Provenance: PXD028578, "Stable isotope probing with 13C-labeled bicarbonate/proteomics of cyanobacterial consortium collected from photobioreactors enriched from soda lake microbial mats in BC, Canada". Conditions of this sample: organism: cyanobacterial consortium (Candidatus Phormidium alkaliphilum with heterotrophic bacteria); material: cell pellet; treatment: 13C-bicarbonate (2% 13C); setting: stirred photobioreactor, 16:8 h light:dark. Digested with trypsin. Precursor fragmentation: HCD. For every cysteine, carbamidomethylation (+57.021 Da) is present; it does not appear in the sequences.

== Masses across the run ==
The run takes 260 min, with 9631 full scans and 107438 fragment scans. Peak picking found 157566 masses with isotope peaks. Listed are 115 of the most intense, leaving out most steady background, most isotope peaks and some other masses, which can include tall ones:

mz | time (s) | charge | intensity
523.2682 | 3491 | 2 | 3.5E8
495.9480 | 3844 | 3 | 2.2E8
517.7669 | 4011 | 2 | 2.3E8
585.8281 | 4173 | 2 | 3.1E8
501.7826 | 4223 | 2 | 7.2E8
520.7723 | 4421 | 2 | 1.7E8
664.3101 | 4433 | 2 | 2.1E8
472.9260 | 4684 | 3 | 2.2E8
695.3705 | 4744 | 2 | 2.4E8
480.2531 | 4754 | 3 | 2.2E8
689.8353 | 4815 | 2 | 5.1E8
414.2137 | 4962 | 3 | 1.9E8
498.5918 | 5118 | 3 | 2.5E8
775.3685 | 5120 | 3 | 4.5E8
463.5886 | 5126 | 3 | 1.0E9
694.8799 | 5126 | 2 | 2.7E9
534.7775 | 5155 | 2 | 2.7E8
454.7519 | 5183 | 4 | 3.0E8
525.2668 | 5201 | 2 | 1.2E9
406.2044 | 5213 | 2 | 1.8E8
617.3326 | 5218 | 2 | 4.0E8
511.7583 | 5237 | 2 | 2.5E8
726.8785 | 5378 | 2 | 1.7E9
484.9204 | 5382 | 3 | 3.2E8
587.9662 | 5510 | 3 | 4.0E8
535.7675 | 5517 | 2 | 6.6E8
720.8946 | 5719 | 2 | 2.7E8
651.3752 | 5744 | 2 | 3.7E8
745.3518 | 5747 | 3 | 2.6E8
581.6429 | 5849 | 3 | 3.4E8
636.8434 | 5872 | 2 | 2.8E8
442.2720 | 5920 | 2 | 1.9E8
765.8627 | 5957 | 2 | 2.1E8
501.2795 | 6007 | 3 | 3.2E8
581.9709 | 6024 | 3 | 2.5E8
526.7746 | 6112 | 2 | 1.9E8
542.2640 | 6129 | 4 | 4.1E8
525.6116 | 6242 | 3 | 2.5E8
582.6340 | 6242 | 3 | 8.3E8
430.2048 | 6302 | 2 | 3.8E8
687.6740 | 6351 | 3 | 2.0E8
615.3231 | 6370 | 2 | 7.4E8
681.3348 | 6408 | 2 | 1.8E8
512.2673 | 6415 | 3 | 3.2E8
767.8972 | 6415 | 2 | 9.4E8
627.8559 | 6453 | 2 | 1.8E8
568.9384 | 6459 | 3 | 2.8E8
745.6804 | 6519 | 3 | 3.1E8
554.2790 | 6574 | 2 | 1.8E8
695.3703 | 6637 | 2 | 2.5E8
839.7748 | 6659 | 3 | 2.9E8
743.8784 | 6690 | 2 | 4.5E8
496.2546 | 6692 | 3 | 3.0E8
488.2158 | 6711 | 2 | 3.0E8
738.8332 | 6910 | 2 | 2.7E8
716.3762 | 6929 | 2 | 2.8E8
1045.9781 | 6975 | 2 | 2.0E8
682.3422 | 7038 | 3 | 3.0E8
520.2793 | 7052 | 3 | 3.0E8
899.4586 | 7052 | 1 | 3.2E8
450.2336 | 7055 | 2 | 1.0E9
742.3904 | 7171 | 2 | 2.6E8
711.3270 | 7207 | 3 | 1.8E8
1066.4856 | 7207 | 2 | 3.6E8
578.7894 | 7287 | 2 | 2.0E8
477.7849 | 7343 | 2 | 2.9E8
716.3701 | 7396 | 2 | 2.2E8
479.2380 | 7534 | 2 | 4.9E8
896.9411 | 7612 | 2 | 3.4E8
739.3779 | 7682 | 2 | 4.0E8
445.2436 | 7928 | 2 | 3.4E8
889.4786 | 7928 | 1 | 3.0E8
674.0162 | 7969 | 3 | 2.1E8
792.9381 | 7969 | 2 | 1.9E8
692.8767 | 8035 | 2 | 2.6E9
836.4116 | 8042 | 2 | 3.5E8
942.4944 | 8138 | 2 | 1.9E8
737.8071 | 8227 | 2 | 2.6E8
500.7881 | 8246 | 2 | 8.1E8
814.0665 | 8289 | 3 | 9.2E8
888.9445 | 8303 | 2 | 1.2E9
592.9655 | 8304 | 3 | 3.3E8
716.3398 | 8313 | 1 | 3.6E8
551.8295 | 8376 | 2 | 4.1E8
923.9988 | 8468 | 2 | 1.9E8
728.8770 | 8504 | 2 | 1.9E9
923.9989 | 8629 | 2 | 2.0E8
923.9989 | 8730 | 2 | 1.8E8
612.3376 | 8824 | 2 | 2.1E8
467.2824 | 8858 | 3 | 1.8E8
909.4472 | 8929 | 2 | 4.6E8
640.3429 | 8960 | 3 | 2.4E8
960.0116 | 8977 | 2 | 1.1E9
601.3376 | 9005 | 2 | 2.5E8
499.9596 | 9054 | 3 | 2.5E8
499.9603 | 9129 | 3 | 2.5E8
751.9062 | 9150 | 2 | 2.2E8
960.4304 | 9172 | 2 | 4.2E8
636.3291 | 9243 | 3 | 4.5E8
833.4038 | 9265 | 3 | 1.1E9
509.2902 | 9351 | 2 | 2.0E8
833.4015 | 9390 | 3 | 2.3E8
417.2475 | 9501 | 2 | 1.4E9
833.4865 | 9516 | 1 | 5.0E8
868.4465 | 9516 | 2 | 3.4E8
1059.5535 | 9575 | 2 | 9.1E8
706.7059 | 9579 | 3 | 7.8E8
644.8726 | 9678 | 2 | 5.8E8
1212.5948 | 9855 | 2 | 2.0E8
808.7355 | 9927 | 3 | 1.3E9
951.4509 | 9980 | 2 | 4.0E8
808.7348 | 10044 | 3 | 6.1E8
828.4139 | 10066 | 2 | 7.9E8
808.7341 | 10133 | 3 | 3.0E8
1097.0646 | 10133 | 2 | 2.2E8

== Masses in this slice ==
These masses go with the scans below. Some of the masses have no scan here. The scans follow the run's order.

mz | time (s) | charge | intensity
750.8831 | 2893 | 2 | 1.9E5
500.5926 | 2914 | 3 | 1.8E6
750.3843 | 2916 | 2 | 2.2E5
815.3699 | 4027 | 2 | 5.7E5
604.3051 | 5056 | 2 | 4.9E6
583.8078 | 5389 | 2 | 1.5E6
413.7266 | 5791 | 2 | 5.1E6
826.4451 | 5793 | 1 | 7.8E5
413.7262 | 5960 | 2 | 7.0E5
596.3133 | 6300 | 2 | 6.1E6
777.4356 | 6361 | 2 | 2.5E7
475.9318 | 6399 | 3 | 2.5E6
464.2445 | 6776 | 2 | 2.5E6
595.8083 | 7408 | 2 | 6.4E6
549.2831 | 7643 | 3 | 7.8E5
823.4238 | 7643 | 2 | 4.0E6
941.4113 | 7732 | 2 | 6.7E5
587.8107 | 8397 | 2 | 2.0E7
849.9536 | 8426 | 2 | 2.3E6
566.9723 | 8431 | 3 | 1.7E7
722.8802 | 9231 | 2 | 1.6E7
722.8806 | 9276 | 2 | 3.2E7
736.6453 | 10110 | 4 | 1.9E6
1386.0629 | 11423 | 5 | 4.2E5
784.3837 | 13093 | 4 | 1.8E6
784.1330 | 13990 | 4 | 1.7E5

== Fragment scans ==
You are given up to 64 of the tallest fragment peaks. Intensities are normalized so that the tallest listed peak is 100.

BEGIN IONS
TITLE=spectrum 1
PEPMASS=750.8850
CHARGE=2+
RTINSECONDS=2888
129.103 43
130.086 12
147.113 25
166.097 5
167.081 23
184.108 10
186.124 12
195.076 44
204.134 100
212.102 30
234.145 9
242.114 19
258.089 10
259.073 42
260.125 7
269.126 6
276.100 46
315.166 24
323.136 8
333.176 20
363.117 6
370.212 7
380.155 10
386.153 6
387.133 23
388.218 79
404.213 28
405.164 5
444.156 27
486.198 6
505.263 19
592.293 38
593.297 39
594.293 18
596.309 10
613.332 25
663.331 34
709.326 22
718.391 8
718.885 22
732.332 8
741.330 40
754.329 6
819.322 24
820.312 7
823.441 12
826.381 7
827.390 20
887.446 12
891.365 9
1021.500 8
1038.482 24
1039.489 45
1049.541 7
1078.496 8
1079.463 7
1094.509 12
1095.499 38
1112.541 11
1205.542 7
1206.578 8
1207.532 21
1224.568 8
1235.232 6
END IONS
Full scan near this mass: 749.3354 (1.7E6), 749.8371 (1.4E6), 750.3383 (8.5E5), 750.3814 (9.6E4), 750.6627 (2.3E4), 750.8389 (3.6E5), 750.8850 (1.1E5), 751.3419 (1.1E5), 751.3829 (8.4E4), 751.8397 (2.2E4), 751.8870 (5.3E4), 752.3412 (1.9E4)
Identified fragments:
147.113 y1 +K
234.145 y2 +S
388.218 y4 +PG
613.332 y6 +PQ
887.446 b7
1112.541 b9 +PQ
129.103 y1-H2O
130.086 y1-NH3
370.212 y4-H2O
596.309 y6-NH3
823.441 y8-NH3
718.391 precursor-CH4SO 2+
Likeliest peptide: M[Oxidation]RLQDVQPQPGSK picked at isotope +1
Confidence in the match: tentative, 60%
Could also be: n/a

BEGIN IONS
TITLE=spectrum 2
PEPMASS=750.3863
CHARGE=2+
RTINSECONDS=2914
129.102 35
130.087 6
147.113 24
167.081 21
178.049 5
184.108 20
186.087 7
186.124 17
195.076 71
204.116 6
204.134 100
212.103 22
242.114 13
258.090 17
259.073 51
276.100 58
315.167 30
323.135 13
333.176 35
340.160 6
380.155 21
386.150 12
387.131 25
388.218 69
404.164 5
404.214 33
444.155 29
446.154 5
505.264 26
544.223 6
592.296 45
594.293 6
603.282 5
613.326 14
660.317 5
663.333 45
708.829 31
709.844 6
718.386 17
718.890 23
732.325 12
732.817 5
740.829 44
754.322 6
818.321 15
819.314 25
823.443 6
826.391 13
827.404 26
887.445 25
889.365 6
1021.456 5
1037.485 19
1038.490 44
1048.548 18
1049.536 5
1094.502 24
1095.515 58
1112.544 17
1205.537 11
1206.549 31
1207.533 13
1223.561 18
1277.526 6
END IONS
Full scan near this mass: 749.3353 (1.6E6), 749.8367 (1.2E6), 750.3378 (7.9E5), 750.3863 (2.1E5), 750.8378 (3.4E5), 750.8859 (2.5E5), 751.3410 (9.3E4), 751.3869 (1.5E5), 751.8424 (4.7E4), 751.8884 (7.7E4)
Identified fragments:
147.113 y1 +K
388.218 y4 +PGS
613.326 y6 +PQ
660.317 b5
887.445 b7 +VQ
1112.544 b9 +PQ
129.102 y1-H2O
130.087 y1-NH3
823.443 y8-NH3
1048.548 b9-CH4SO
1095.515 b9-NH3
718.386 precursor-CH4SO 2+
718.890 precursor-CH4SO 2+ M+1
Likeliest peptide: M[Oxidation]RLQDVQPQPGSK
Confidence in the match: good, 90%
Could also be: n/a

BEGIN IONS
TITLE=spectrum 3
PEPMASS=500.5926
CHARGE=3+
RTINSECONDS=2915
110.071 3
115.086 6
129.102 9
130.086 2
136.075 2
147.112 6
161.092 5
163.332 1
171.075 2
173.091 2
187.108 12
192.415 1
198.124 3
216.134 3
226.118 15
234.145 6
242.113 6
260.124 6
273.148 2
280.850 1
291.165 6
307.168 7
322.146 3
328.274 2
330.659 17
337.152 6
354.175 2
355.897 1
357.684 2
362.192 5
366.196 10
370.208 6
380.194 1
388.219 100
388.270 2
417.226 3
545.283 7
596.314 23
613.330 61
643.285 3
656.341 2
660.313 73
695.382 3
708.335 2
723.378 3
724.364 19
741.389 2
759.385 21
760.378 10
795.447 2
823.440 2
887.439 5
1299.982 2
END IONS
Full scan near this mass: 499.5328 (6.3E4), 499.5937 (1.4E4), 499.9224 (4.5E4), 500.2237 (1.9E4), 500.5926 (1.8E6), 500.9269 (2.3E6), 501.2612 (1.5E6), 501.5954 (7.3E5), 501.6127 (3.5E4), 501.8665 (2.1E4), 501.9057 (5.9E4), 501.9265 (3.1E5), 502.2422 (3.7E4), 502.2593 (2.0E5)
Same neutral mass as scan 2, in a different charge state and at about the same time. Shared peaks include that scan's b5, b7, y1, y4 and y6.
Identified fragments:
147.112 y1 +K
234.145 y2 +S
291.165 y3 +G
388.219 y4 +P
613.330 y6 +PQ
307.168 y6 2+
741.389 y7 +Q
417.226 b3 +M[Oxidation]RL
545.283 b4 +Q
273.148 b4 2+
660.313 b5 +D
330.659 b5 2+
759.385 b6 +V
380.194 b6 2+
887.439 b7 +Q
129.102 y1-H2O
130.086 y1-NH3
216.134 y2-H2O
370.208 y4-H2O
723.378 y7-H2O
724.364 y7-NH3
362.192 y7-H2O 2+
596.314 b5-CH4SO
643.285 b5-NH3
322.146 b5-NH3 2+
695.382 b6-CH4SO
823.440 b7-CH4SO
198.124 internal QP-CO
226.118 internal QP
242.113 internal PGS
354.175 internal QPQ
Likeliest peptide: M[Oxidation]RLQDVQPQPGSK
Confidence in the match: firm, 99%
Could also be: n/a

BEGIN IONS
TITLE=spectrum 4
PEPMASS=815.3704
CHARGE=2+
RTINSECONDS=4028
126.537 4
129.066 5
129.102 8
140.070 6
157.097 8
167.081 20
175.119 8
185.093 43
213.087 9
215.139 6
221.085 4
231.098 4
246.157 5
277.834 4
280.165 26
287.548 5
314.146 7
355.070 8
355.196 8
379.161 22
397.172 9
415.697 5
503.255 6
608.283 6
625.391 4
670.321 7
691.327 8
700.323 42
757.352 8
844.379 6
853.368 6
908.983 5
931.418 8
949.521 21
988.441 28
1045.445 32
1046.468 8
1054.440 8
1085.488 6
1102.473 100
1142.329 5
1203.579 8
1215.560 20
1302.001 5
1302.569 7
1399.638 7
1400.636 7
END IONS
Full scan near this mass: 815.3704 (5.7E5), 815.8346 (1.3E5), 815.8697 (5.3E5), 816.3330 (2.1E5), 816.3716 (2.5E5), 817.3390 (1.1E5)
Identified fragments:
175.119 y1 +R
670.321 y6
757.352 y7 +S
844.379 y8 +S
931.418 y9 +S
988.441 y10 +G
1045.445 y11 +G
1102.473 y12 +G
1215.560 y13 +L
608.283 y13 2+
1302.569 y14 +S
1399.638 y15 +P
700.323 y15 2+
231.098 b2 +ET
691.327 y15-H2O 2+
213.087 b2-H2O
397.172 b4-H2O
157.097 internal PS-CO
167.081 internal PS-H2O
185.093 internal PS
355.196 internal PSLG
1400.636 y15 M+1
Likeliest peptide: ETPSLGGGSSSGTSSYR
Confidence in the match: firm, 99%
Could also be: n/a

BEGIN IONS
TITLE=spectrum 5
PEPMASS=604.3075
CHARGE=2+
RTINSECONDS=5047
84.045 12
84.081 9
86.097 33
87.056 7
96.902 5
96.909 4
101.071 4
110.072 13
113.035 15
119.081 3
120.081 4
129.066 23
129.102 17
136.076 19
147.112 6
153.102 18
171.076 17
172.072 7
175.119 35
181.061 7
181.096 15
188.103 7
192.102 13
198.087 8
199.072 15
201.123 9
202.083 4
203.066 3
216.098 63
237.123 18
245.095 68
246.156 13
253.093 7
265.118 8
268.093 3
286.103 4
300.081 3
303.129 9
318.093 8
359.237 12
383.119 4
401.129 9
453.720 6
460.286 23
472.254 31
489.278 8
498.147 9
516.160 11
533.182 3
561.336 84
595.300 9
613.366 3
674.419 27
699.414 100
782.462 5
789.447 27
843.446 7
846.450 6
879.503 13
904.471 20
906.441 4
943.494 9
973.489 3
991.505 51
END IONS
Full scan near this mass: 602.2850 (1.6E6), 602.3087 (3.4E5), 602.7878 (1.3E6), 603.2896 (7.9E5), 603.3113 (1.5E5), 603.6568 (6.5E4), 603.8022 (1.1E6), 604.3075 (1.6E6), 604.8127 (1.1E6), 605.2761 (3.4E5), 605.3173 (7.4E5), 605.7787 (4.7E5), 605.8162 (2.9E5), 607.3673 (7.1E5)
Identified fragments:
175.119 y1 +R
489.278 y4 +SVQ
699.414 y6 +PL
846.450 y7 +M[Oxidation]
943.494 y8 +P
472.254 y8 2+
265.118 b2 +YT
879.503 y8-CH4SO
237.123 a2
595.300 precursor-H2O 2+
84.045 imm(Q-NH3)
86.097 imm(L/I)
101.071 imm(Q)
136.076 imm(Y)
Likeliest peptide: YTPM[Oxidation]PLSVQR
Confidence in the match: good, 90%
Could also be: n/a

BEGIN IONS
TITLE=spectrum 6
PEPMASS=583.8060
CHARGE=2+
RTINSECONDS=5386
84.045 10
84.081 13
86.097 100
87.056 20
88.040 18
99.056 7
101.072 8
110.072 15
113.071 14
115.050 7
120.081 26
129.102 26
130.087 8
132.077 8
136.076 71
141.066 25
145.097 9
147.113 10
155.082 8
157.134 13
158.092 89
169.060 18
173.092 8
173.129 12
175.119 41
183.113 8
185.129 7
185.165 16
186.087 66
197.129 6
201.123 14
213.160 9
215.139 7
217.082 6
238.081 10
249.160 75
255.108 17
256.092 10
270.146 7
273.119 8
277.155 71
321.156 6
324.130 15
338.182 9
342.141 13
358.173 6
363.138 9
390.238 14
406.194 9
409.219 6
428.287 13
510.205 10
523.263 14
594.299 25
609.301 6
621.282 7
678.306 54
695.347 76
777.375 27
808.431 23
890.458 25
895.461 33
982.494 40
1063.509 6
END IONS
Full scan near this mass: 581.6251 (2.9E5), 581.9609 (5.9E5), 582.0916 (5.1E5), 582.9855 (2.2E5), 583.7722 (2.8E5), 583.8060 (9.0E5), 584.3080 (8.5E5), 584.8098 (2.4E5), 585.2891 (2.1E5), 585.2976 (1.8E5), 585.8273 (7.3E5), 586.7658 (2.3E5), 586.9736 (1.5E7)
Identified fragments:
147.113 y1 +K
406.194 y4 +SGD
621.282 y7 +GSA
678.306 y8 +G
777.375 y9 +V
890.458 y10 +L
277.155 b2 +YL
390.238 b3 +L
129.102 y1-H2O
130.087 y1-NH3
249.160 a2
273.119 internal GGSA
84.081 imm(K-NH3)
86.097 imm(L/I)
88.040 imm(D)
136.076 imm(Y)
Likeliest peptide: YLLVGGSASGDK
Confidence in the match: firm, 99%
Could also be: n/a

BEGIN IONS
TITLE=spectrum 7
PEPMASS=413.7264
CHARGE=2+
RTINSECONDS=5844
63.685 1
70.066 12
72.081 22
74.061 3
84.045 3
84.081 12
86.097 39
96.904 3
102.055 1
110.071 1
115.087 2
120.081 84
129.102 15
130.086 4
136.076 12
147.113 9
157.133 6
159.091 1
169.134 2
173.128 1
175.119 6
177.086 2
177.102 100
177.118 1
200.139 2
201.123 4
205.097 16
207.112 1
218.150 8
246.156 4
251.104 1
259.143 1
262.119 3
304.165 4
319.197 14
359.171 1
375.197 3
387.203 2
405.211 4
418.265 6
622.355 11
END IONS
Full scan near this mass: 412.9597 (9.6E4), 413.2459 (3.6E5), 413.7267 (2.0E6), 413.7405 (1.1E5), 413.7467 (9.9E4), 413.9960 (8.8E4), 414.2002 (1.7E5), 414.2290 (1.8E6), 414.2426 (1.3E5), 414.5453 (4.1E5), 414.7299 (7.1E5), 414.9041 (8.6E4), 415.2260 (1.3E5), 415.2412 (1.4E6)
Identified fragments:
147.113 y1 +K
218.150 y2 +A
319.197 y3 +T
418.265 y4 +V
622.355 y6 +GF
205.097 b2 +GF
262.119 b3 +G
129.102 y1-H2O
130.086 y1-NH3
200.139 y2-H2O
201.123 y2-NH3
177.102 a2
405.211 precursor-NH3 2+
304.165 internal GFV
72.081 imm(V)
74.061 imm(T)
84.081 imm(K-NH3)
120.081 imm(F)
Likeliest peptide: GFGFVTAK
Confidence in the match: firm, 99%
Could also be: n/a

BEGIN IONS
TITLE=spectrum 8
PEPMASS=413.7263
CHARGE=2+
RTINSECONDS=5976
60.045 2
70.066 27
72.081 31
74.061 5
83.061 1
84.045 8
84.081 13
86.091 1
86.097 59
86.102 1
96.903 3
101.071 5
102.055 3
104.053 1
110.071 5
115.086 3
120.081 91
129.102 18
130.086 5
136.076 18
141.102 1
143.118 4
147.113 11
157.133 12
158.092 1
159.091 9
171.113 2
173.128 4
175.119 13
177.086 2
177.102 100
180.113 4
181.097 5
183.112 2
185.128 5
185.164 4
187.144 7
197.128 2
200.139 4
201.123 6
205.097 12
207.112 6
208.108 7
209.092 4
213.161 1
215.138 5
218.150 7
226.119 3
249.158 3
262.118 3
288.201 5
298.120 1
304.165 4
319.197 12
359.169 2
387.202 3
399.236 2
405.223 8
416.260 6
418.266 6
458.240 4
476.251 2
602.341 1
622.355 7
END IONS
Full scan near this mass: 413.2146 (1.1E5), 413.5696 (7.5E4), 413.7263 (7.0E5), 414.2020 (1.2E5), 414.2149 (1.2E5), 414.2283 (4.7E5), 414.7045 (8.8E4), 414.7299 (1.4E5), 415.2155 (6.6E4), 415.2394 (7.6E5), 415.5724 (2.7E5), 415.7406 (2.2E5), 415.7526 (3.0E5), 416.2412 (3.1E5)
Same precursor as scan 7, but 2 min later. Recurring here: scan 7's b2, b3, y1, y2, y3, y4 and y6.
Identified fragments:
147.113 y1 +K
218.150 y2 +A
319.197 y3 +T
418.266 y4 +V
622.355 y6 +GF
205.097 b2 +GF
262.118 b3 +G
129.102 y1-H2O
130.086 y1-NH3
200.139 y2-H2O
201.123 y2-NH3
177.102 a2
304.165 internal GFV
72.081 imm(V)
74.061 imm(T)
84.081 imm(K-NH3)
120.081 imm(F)
Likeliest peptide: GFGFVTAK
Confidence in the match: firm, 99%
Could also be: n/a

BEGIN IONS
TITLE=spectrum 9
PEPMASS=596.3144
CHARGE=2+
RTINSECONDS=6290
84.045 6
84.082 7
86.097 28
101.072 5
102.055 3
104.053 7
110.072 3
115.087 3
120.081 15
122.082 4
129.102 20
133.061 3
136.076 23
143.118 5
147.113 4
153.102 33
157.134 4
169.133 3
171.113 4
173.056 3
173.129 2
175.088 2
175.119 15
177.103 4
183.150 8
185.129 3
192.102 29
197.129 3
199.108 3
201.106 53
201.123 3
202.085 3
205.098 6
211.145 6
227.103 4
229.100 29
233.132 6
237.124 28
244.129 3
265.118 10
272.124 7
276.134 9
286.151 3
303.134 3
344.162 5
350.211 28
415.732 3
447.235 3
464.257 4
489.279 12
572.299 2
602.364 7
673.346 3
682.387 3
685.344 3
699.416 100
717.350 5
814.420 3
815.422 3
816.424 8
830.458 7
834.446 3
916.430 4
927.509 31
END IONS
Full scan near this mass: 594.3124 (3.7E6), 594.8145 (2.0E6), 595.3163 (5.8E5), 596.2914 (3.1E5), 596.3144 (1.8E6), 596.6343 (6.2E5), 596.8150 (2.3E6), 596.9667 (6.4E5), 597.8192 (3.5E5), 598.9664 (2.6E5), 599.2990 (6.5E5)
Compared with scan 5, this peptide measures about 15.99 Da lighter. Shared peaks include that scan's b2, y1, y4 and y6. Moved by the same mass, divided by the ion's charge: scan 5's y7 to 830.458, y8 to 927.509, y8 2+ to 464.257.
Identified fragments:
175.119 y1 +R
489.279 y4 +SVQ
602.364 y5 +L
699.416 y6 +P
350.211 y6 2+
830.458 y7 +M
415.732 y7 2+
927.509 y8 +P
464.257 y8 2+
265.118 b2 +YT
286.151 y2-NH3
682.387 y6-NH3
344.162 b3-H2O
685.344 b6-H2O
237.124 a2
171.113 internal TP-CO
173.129 internal LS-CO
183.150 internal PL-CO
199.108 internal TP
201.106 internal PM-CO
201.123 internal LS
211.145 internal PL
229.100 internal PM
84.045 imm(Q-NH3)
86.097 imm(L/I)
101.072 imm(Q)
104.053 imm(M)
136.076 imm(Y)
Likeliest peptide: YTPMPLSVQR
Confidence in the match: firm, 99%
Could also be: n/a

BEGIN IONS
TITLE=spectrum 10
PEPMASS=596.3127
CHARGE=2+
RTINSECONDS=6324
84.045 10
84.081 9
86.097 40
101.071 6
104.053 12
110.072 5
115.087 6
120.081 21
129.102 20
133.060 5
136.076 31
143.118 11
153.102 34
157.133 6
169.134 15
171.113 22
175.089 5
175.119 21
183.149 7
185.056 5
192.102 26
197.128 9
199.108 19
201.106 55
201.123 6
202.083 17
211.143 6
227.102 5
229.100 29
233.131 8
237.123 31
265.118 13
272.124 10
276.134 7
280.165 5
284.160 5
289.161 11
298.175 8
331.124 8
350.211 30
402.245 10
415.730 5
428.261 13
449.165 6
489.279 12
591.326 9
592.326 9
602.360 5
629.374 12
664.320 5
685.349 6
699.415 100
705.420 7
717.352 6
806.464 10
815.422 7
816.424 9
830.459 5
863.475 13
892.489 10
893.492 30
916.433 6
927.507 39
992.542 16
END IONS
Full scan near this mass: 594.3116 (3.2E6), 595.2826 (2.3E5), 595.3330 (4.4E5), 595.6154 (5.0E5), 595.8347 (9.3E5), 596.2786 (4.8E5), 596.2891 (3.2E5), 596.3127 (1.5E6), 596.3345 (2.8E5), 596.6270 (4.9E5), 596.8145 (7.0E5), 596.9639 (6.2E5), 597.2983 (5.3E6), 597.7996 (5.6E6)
The same precursor as scan 9. The peaks in common include scan 9's y1, y4, y5, y6, y6 2+, y7, y7 2+ and y8.
Identified fragments:
175.119 y1 +R
402.245 y3 +VQ
489.279 y4 +S
602.360 y5 +L
699.415 y6 +P
350.211 y6 2+
830.459 y7 +M
415.730 y7 2+
927.507 y8 +P
265.118 b2 +YT
237.123 a2
280.165 internal PLS-H2O
298.175 internal PLS
84.045 imm(Q-NH3)
86.097 imm(L/I)
101.071 imm(Q)
104.053 imm(M)
136.076 imm(Y)
Likeliest peptide: YTPMPLSVQR
Confidence in the match: firm, 99%
Could also be: n/a
Likely co-fragmented peptide: SNEYANLLGGR, charge 2, m/z 597.30; its peaks: b2 202.083, y3 289.161, b3 331.124, y6 629.374, y8 863.475

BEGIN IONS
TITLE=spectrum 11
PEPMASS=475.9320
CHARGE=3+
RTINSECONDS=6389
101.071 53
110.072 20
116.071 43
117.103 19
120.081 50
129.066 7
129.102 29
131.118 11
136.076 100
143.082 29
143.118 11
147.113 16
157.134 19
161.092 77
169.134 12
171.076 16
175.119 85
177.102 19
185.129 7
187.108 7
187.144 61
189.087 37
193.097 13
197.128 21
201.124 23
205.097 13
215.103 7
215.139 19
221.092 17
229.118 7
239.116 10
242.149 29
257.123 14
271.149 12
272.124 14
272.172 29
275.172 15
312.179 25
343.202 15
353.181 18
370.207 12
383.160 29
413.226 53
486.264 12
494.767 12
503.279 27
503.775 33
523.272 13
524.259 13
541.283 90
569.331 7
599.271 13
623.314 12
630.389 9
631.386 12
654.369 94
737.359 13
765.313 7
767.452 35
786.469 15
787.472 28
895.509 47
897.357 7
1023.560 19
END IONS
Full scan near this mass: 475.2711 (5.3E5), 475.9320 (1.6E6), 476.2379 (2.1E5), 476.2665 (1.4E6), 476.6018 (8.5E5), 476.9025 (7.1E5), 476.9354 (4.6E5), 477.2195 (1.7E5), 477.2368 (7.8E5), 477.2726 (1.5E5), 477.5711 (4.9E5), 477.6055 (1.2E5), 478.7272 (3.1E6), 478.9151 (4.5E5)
Identified fragments:
175.119 y1 +R
312.179 y2 +H
413.226 y3 +T
541.283 y4 +Q
271.149 y4 2+
654.369 y5 +L
767.452 y6 +L
895.509 y7 +Q
1023.560 y8 +Q
189.087 b2 +TS
523.272 y4-H2O
524.259 y4-NH3
503.279 y8-H2O 2+
503.775 y8-NH3 2+
171.076 b2-H2O
272.124 b3-H2O
161.092 a2
187.144 internal TL-CO
197.128 internal TL-H2O
215.139 internal TL
239.116 internal TH
242.149 internal LQ
257.123 internal QQ
370.207 internal LQQ
101.071 imm(Q)
110.072 imm(H)
Likeliest peptide: TSTLQQLLQTHR
Confidence in the match: firm, 99%
Could also be: n/a

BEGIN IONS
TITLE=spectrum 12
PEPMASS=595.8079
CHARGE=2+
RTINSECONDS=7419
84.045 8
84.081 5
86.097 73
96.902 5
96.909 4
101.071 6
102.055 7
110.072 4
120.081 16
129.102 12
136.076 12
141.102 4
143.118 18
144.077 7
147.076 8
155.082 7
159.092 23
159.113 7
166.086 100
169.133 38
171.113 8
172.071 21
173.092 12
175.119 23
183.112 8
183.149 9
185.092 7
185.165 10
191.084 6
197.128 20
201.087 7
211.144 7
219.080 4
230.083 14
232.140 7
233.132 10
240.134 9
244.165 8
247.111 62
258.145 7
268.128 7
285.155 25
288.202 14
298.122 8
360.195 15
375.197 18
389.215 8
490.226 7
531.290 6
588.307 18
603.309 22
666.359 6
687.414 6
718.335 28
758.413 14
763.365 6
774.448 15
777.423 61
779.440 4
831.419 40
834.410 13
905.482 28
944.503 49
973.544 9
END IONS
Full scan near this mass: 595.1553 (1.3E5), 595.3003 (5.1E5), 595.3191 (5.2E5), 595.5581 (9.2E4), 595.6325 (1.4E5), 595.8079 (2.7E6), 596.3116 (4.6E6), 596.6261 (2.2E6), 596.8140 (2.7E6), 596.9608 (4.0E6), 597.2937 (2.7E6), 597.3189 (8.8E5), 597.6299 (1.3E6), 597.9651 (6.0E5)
Identified fragments:
175.119 y1 +R
375.197 y3 +AE
490.226 y4 +D
603.309 y5 +L
718.335 y6 +D
831.419 y7 +I
944.503 y8 +I
247.111 b2 +VM[Oxidation]
360.195 b3 +I
588.307 b5 +ID
183.112 b2-CH4SO
84.045 imm(E-H2O)
86.097 imm(L/I)
102.055 imm(E)
Likeliest peptide: VM[Oxidation]IIDLDAER
Confidence in the match: firm, 99%
Could also be: n/a

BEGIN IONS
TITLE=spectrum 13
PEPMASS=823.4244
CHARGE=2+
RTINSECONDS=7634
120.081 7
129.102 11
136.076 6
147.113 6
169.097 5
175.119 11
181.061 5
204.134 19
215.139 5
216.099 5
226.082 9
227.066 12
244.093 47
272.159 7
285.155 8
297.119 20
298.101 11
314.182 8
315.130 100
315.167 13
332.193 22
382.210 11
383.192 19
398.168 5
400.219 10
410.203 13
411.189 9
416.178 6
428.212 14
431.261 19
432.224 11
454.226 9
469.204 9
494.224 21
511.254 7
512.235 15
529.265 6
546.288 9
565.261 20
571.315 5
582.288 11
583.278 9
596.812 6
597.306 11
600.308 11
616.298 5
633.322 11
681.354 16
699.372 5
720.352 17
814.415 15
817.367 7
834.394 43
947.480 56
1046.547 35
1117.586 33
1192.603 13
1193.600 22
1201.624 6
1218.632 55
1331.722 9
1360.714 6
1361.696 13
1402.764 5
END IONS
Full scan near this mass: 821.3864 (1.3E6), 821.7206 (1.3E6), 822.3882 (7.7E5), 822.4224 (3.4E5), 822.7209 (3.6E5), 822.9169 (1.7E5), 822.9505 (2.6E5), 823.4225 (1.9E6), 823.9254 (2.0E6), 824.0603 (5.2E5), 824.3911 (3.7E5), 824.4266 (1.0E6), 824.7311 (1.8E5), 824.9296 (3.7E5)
Identified fragments:
147.113 y1 +K
204.134 y2 +G
332.193 y3 +Q
431.261 y4 +V
546.288 y5 +D
633.322 y6 +S
720.352 y7 +S
834.394 y8 +N
947.480 y9 +I
1046.547 y10 +V
1117.586 y11 +A
1218.632 y12 +T
1331.722 y13 +I
1402.764 y14 +A
244.093 b2 +QD
315.130 b3 +A
428.212 b4 +I
529.265 b5 +T
699.372 b7 +AV
129.102 y1-H2O
314.182 y3-H2O
315.167 y3-NH3
616.298 y6-NH3
817.367 y8-NH3
226.082 b2-H2O
227.066 b2-NH3
297.119 b3-H2O
298.101 b3-NH3
410.203 b4-H2O
411.189 b4-NH3
511.254 b5-H2O
512.235 b5-NH3
582.288 b6-H2O
583.278 b6-NH3
681.354 b7-H2O
216.099 a2
400.219 a4
814.415 precursor-H2O 2+
215.139 internal IT
272.159 internal TAV
285.155 internal VQG
Likeliest peptide: QDAITAVINSSDVQGK
Confidence in the match: firm, 99%
Could also be: n/a

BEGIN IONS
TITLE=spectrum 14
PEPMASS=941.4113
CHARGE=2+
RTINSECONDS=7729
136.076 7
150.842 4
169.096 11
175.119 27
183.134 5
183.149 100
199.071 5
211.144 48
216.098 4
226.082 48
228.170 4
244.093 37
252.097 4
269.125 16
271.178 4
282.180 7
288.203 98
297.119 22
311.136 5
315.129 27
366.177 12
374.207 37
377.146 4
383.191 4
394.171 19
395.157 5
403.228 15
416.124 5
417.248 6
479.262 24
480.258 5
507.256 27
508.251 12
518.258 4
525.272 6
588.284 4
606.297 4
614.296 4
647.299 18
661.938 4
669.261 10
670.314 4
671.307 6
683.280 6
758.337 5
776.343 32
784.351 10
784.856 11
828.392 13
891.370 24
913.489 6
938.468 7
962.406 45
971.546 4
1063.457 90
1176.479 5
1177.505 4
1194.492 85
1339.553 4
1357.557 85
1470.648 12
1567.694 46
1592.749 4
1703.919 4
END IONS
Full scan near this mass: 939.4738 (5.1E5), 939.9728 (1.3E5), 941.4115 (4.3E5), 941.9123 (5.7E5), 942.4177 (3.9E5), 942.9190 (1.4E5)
Identified fragments:
175.119 y1 +R
288.203 y2 +L
403.228 y3 +D
518.258 y4 +D
647.299 y5 +E
776.343 y6 +E
891.370 y7 +D
962.406 y8 +A
1063.457 y9 +T
1194.492 y10 +M
1357.557 y11 +Y
1470.648 y12 +I
1567.694 y13 +P
784.351 y13 2+
244.093 b2 +EN
315.129 b3 +A
525.272 b5 +PI
271.178 y2-NH3
758.337 y6-H2O
1176.479 y10-H2O
1339.553 y11-H2O
226.082 b2-H2O
297.119 b3-H2O
394.171 b4-H2O
395.157 b4-NH3
507.256 b5-H2O
670.314 b6-H2O
671.307 b6-NH3
216.098 a2
169.096 internal AP
183.149 internal PI-CO
211.144 internal PI
282.180 internal API
374.207 internal PIY
606.297 internal PIYMT
136.076 imm(Y)
784.856 y13 2+ M+1
Likeliest peptide: ENAPIYMTADEEDDLR
Confidence in the match: firm, 99%
Could also be: n/a

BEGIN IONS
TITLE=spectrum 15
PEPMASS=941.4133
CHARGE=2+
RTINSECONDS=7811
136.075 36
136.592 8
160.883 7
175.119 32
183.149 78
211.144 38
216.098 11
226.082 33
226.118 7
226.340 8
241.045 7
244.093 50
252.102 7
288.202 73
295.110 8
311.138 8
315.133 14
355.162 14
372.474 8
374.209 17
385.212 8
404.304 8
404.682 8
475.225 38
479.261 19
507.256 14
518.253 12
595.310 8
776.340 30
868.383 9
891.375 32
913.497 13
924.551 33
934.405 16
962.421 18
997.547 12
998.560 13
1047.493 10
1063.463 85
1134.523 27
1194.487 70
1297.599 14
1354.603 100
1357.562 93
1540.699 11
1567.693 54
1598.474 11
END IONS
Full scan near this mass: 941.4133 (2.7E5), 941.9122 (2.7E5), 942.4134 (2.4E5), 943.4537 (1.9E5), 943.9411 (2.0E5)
The same precursor as scan 14. Shared peaks include that scan's y4, y6, y7, y8, y9, y10, y11 and y13.
Identified fragments:
175.119 y1 +R
288.202 y2 +L
518.253 y4 +DD
776.340 y6 +EE
891.375 y7 +D
962.421 y8 +A
1063.463 y9 +T
1194.487 y10 +M
1357.562 y11 +Y
1567.693 y13 +PI
244.093 b2 +EN
315.133 b3 +A
385.212 y3-H2O
868.383 y15-NH3 2+
226.082 b2-H2O
507.256 b5-H2O
216.098 a2
183.149 internal PI-CO
211.144 internal PI
295.110 internal YM
374.209 internal PIY
136.075 imm(Y)
Likeliest peptide: ENAPIYMTADEEDDLR
Confidence in the match: firm, 99%
Could also be: n/a

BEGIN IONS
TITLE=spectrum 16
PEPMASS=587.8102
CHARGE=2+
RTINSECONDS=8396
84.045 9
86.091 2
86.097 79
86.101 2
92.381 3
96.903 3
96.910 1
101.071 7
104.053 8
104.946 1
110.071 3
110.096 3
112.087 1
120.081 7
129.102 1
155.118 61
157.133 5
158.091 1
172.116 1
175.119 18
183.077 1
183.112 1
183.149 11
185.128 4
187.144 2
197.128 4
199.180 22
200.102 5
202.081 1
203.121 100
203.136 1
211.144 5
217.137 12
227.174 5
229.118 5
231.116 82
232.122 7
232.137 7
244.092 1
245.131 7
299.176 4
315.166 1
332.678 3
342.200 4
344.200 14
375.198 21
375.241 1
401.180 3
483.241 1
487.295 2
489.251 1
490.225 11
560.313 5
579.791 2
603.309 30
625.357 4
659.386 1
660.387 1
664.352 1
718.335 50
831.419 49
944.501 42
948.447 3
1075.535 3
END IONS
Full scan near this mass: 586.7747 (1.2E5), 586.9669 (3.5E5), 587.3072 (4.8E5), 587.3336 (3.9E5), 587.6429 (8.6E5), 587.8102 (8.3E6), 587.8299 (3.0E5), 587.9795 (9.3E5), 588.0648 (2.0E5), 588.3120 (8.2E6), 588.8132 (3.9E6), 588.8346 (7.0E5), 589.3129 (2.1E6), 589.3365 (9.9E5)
Compared with scan 12, this peptide measures about 16.00 Da lighter. Recurring here: scan 12's y1, y3, y4, y5, y6, y7 and y8. Shifted by that mass: that scan's b2 to 231.116, b3 to 344.200.
Identified fragments:
175.119 y1 +R
375.198 y3 +AE
490.225 y4 +D
603.309 y5 +L
718.335 y6 +D
831.419 y7 +I
944.501 y8 +I
1075.535 y9 +M
231.116 b2 +VM
344.200 b3 +I
158.091 y1-NH3
203.121 a2
199.180 internal II-CO
217.137 internal MI-CO
227.174 internal II
229.118 internal ID
245.131 internal MI
342.200 internal IID
84.045 imm(E-H2O)
86.097 imm(L/I)
104.053 imm(M)
112.087 imm(R-NH3)
Likeliest peptide: VMIIDLDAER
Confidence in the match: firm, 99%
Could also be: n/a

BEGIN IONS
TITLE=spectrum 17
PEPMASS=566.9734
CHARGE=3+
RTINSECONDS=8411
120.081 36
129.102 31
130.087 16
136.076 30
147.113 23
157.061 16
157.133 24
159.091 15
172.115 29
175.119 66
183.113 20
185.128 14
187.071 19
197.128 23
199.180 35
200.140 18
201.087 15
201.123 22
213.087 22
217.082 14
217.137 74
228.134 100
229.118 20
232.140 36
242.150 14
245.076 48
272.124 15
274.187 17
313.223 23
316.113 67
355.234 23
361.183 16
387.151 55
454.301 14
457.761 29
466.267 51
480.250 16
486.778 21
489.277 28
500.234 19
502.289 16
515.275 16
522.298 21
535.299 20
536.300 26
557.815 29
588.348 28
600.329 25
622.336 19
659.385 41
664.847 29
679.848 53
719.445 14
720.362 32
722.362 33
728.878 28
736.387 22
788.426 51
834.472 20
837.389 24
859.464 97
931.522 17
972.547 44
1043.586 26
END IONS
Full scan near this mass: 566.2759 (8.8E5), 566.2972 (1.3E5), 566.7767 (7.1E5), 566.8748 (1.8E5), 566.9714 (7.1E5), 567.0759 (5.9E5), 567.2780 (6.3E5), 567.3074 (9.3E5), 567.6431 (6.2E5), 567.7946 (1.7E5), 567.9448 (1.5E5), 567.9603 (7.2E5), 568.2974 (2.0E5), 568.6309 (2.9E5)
Identified fragments:
175.119 y1 +R
232.140 y2 +G
361.183 y3 +E
489.277 y4 +K
588.348 y5 +V
659.385 y6 +A
788.426 y7 +E
859.464 y8 +A
972.547 y9 +L
486.778 y9 2+
1043.586 y10 +A
522.298 y10 2+
557.815 y11 2+ +A
622.336 y12 2+ +E
679.848 y13 2+ +D
736.387 y14 2+ +I
228.134 b3 +GGL
200.140 a3
272.124 internal EAA
316.113 internal DEA
387.151 internal DEAA
Likeliest peptide: GGLIDEAALAEAVKEGR
Confidence in the match: firm, 99%
Could also be: n/a

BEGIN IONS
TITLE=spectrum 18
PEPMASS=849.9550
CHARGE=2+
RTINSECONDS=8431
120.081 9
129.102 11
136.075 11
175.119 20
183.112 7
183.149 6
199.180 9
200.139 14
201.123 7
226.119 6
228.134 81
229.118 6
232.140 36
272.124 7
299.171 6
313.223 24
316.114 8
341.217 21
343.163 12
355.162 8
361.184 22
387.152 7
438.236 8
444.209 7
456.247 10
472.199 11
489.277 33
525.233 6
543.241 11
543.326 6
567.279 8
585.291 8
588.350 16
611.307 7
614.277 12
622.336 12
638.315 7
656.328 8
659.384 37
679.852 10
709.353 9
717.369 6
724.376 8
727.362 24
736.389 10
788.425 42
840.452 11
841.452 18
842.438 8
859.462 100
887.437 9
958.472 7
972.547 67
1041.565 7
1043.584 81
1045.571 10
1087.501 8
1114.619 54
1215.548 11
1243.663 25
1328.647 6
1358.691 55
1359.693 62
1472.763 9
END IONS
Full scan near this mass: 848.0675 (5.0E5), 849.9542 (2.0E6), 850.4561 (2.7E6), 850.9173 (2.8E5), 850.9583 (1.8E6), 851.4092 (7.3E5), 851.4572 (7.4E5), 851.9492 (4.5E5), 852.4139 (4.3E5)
The same neutral mass as scan 17, at another charge and at about the same time. The peaks in common include scan 17's y6, y7, y8, y9, y10, y12 2+, y13 2+ and y14 2+.
Identified fragments:
175.119 y1 +R
232.140 y2 +G
361.184 y3 +E
489.277 y4 +K
588.350 y5 +V
659.384 y6 +A
788.425 y7 +E
859.462 y8 +A
972.547 y9 +L
1043.584 y10 +A
1114.619 y11 +A
1243.663 y12 +E
622.336 y12 2+
1358.691 y13 +D
679.852 y13 2+
736.389 y14 2+ +I
228.134 b3 +GGL
341.217 b4 +I
456.247 b5 +D
585.291 b6 +E
656.328 b7 +A
727.362 b8 +A
840.452 b9 +L
842.438 y8-NH3
438.236 b5-H2O
567.279 b6-H2O
638.315 b7-H2O
709.353 b8-H2O
200.139 a3
313.223 a4
201.123 internal ID-CO
229.118 internal ID
272.124 internal EAA
316.114 internal DEA
387.152 internal DEAA
1359.693 y13 M+1
Likeliest peptide: GGLIDEAALAEAVKEGR
Confidence in the match: firm, 99%
Could also be: n/a

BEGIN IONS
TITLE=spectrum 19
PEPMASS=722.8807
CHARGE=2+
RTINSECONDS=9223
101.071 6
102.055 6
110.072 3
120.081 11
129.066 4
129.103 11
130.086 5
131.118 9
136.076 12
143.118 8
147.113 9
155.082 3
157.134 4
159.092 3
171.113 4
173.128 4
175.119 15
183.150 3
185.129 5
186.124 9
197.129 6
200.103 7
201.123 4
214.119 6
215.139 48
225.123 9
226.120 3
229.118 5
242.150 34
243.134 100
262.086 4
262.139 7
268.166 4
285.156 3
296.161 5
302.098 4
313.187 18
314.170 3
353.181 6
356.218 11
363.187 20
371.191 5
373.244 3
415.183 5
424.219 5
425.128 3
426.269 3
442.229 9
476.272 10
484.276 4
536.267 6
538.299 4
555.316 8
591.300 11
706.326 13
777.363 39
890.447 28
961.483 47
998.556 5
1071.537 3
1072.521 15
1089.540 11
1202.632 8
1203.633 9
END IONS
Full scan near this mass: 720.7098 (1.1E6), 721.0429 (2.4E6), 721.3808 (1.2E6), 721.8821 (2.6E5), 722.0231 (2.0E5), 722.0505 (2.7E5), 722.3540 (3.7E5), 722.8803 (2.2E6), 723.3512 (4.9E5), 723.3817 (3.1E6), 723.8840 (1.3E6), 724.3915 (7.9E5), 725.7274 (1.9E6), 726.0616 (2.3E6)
Identified fragments:
147.113 y1 +K
262.139 y2 +D
363.187 y3 +T
476.272 y4 +I
591.300 y5 +D
706.326 y6 +D
777.363 y7 +A
890.447 y8 +I
961.483 y9 +A
1089.540 y10 +Q
1202.632 y11 +I
243.134 b2 +LE
356.218 b3 +I
484.276 b4 +Q
555.316 b5 +A
129.103 y1-H2O
130.086 y1-NH3
1071.537 y10-H2O
1072.521 y10-NH3
536.267 y10-H2O 2+
225.123 b2-H2O
215.139 a2
157.134 internal AI-CO
185.129 internal AI
200.103 internal QA
201.123 internal DI-CO
229.118 internal DI
242.150 internal IQ
302.098 internal ADD
313.187 internal IQA
353.181 internal EIQ-H2O
371.191 internal EIQ
415.183 internal IADD
426.269 internal IQAI
442.229 internal EIQA
101.071 imm(Q)
102.055 imm(E)
1203.633 y11 M+1
Likeliest peptide: LEIQAIADDITDK
Confidence in the match: firm, 99%
Could also be: n/a

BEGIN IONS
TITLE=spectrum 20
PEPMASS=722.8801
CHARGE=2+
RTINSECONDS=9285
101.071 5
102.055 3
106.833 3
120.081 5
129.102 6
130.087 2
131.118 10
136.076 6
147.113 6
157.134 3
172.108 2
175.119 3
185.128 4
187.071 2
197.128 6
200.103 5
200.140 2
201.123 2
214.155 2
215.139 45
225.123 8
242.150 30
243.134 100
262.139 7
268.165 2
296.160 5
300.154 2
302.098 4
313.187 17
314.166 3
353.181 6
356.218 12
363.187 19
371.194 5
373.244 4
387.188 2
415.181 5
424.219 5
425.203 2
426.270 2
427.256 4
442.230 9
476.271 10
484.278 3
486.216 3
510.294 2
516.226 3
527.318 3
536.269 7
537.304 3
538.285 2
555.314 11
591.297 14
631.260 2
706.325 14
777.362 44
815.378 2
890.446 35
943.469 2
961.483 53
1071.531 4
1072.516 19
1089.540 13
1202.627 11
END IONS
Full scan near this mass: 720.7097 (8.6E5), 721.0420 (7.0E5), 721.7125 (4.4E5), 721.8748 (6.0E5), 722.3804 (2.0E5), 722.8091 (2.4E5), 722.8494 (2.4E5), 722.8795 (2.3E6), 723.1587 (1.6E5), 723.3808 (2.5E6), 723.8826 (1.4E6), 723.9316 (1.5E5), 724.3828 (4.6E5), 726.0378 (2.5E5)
The same precursor as scan 19. Recurring here: that scan's y4, y5, y6, y7, y8, y9, y10 and y11.
Identified fragments:
147.113 y1 +K
262.139 y2 +D
363.187 y3 +T
476.271 y4 +I
591.297 y5 +D
706.325 y6 +D
777.362 y7 +A
890.446 y8 +I
961.483 y9 +A
1089.540 y10 +Q
1202.627 y11 +I
243.134 b2 +LE
356.218 b3 +I
484.278 b4 +Q
555.314 b5 +A
129.102 y1-H2O
130.087 y1-NH3
943.469 y9-H2O
1071.531 y10-H2O
1072.516 y10-NH3
536.269 y10-H2O 2+
225.123 b2-H2O
537.304 b5-H2O
538.285 b5-NH3
215.139 a2
527.318 a5
157.134 internal AI-CO
172.108 internal QA-CO
185.128 internal AI
187.071 internal AD
200.103 internal QA
214.155 internal IQ-CO
242.150 internal IQ
300.154 internal IAD
302.098 internal ADD
313.187 internal IQA
353.181 internal EIQ-H2O
371.194 internal EIQ
415.181 internal IADD
426.270 internal IQAI
442.230 internal EIQA
101.071 imm(Q)
102.055 imm(E)
Likeliest peptide: LEIQAIADDITDK
Confidence in the match: firm, 99%
Could also be: n/a

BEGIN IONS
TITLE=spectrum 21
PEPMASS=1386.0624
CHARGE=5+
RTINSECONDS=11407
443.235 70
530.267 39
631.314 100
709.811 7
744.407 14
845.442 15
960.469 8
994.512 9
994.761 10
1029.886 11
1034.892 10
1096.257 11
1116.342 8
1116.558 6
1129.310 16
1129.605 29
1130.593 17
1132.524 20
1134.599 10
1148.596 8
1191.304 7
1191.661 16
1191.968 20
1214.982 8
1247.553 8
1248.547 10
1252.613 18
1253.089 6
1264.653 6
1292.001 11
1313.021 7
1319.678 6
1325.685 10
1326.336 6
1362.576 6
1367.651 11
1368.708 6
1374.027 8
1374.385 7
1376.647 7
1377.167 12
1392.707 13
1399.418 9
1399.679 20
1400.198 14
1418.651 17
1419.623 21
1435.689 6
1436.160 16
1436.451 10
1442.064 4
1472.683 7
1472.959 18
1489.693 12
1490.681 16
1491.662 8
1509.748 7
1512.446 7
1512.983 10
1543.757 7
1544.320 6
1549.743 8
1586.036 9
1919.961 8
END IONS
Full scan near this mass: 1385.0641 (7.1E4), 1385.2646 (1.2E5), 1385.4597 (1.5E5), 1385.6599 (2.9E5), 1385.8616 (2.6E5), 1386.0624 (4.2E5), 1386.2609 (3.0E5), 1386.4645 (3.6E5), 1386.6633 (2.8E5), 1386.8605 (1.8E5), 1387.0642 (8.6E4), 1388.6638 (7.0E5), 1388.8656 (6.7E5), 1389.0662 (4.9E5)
Identified fragments: none made
Likeliest peptide: none found

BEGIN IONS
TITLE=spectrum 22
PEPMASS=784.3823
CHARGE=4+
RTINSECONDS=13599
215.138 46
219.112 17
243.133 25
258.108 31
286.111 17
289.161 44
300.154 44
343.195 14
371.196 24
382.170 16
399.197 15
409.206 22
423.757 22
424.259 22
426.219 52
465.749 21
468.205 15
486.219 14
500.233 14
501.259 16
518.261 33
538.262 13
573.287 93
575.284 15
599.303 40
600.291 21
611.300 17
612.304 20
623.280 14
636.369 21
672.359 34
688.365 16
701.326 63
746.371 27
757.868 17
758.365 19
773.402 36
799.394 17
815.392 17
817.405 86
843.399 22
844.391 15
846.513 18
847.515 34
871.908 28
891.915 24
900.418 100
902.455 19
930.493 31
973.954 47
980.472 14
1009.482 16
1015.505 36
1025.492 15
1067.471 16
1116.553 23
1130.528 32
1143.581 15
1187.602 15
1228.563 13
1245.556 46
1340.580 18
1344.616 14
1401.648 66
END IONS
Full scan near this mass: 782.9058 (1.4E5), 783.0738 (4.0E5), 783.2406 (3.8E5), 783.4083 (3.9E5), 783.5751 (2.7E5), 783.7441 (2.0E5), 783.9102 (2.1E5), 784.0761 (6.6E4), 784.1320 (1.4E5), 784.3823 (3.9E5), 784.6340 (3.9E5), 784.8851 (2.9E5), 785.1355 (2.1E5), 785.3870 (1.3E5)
Identified fragments: none made
Likeliest peptide: unknown

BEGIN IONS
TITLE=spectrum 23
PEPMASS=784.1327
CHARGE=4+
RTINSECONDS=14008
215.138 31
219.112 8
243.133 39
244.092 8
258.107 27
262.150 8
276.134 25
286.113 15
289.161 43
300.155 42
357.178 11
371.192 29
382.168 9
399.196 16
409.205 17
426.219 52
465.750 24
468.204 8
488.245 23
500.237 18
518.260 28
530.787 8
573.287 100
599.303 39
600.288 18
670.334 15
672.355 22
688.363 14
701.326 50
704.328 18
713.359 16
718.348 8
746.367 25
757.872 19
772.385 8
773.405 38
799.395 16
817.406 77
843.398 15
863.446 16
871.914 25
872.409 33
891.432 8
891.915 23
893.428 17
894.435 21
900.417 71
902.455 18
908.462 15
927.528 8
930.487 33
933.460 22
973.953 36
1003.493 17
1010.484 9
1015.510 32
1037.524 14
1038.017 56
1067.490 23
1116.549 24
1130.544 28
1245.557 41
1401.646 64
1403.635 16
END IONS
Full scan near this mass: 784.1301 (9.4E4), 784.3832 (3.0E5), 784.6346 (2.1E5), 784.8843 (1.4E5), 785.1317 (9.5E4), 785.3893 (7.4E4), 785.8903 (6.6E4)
Identified fragments: none made
Likeliest peptide: unassigned

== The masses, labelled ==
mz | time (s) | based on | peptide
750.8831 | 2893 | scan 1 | M[Oxidation]RLQDVQPQPGSK picked at isotope +1 (uncertain)
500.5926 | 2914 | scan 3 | M[Oxidation]RLQDVQPQPGSK
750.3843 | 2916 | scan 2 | M[Oxidation]RLQDVQPQPGSK
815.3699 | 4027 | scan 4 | ETPSLGGGSSSGTSSYR
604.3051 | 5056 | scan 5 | YTPM[Oxidation]PLSVQR
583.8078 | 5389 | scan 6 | YLLVGGSASGDK
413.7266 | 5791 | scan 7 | GFGFVTAK
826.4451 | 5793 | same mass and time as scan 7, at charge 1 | GFGFVTAK
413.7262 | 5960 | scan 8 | GFGFVTAK
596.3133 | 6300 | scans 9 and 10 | YTPMPLSVQR
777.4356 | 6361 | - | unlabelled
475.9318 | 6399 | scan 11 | TSTLQQLLQTHR
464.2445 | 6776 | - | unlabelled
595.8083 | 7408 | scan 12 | VM[Oxidation]IIDLDAER
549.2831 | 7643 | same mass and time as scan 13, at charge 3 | QDAITAVINSSDVQGK
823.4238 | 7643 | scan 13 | QDAITAVINSSDVQGK
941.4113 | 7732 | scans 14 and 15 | ENAPIYMTADEEDDLR
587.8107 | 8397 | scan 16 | VMIIDLDAER
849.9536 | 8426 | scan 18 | GGLIDEAALAEAVKEGR
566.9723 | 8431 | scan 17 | GGLIDEAALAEAVKEGR
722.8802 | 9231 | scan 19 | LEIQAIADDITDK
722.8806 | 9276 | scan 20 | LEIQAIADDITDK
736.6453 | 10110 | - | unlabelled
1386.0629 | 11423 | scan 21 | unlabelled
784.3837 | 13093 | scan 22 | unlabelled
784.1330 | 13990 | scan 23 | unlabelled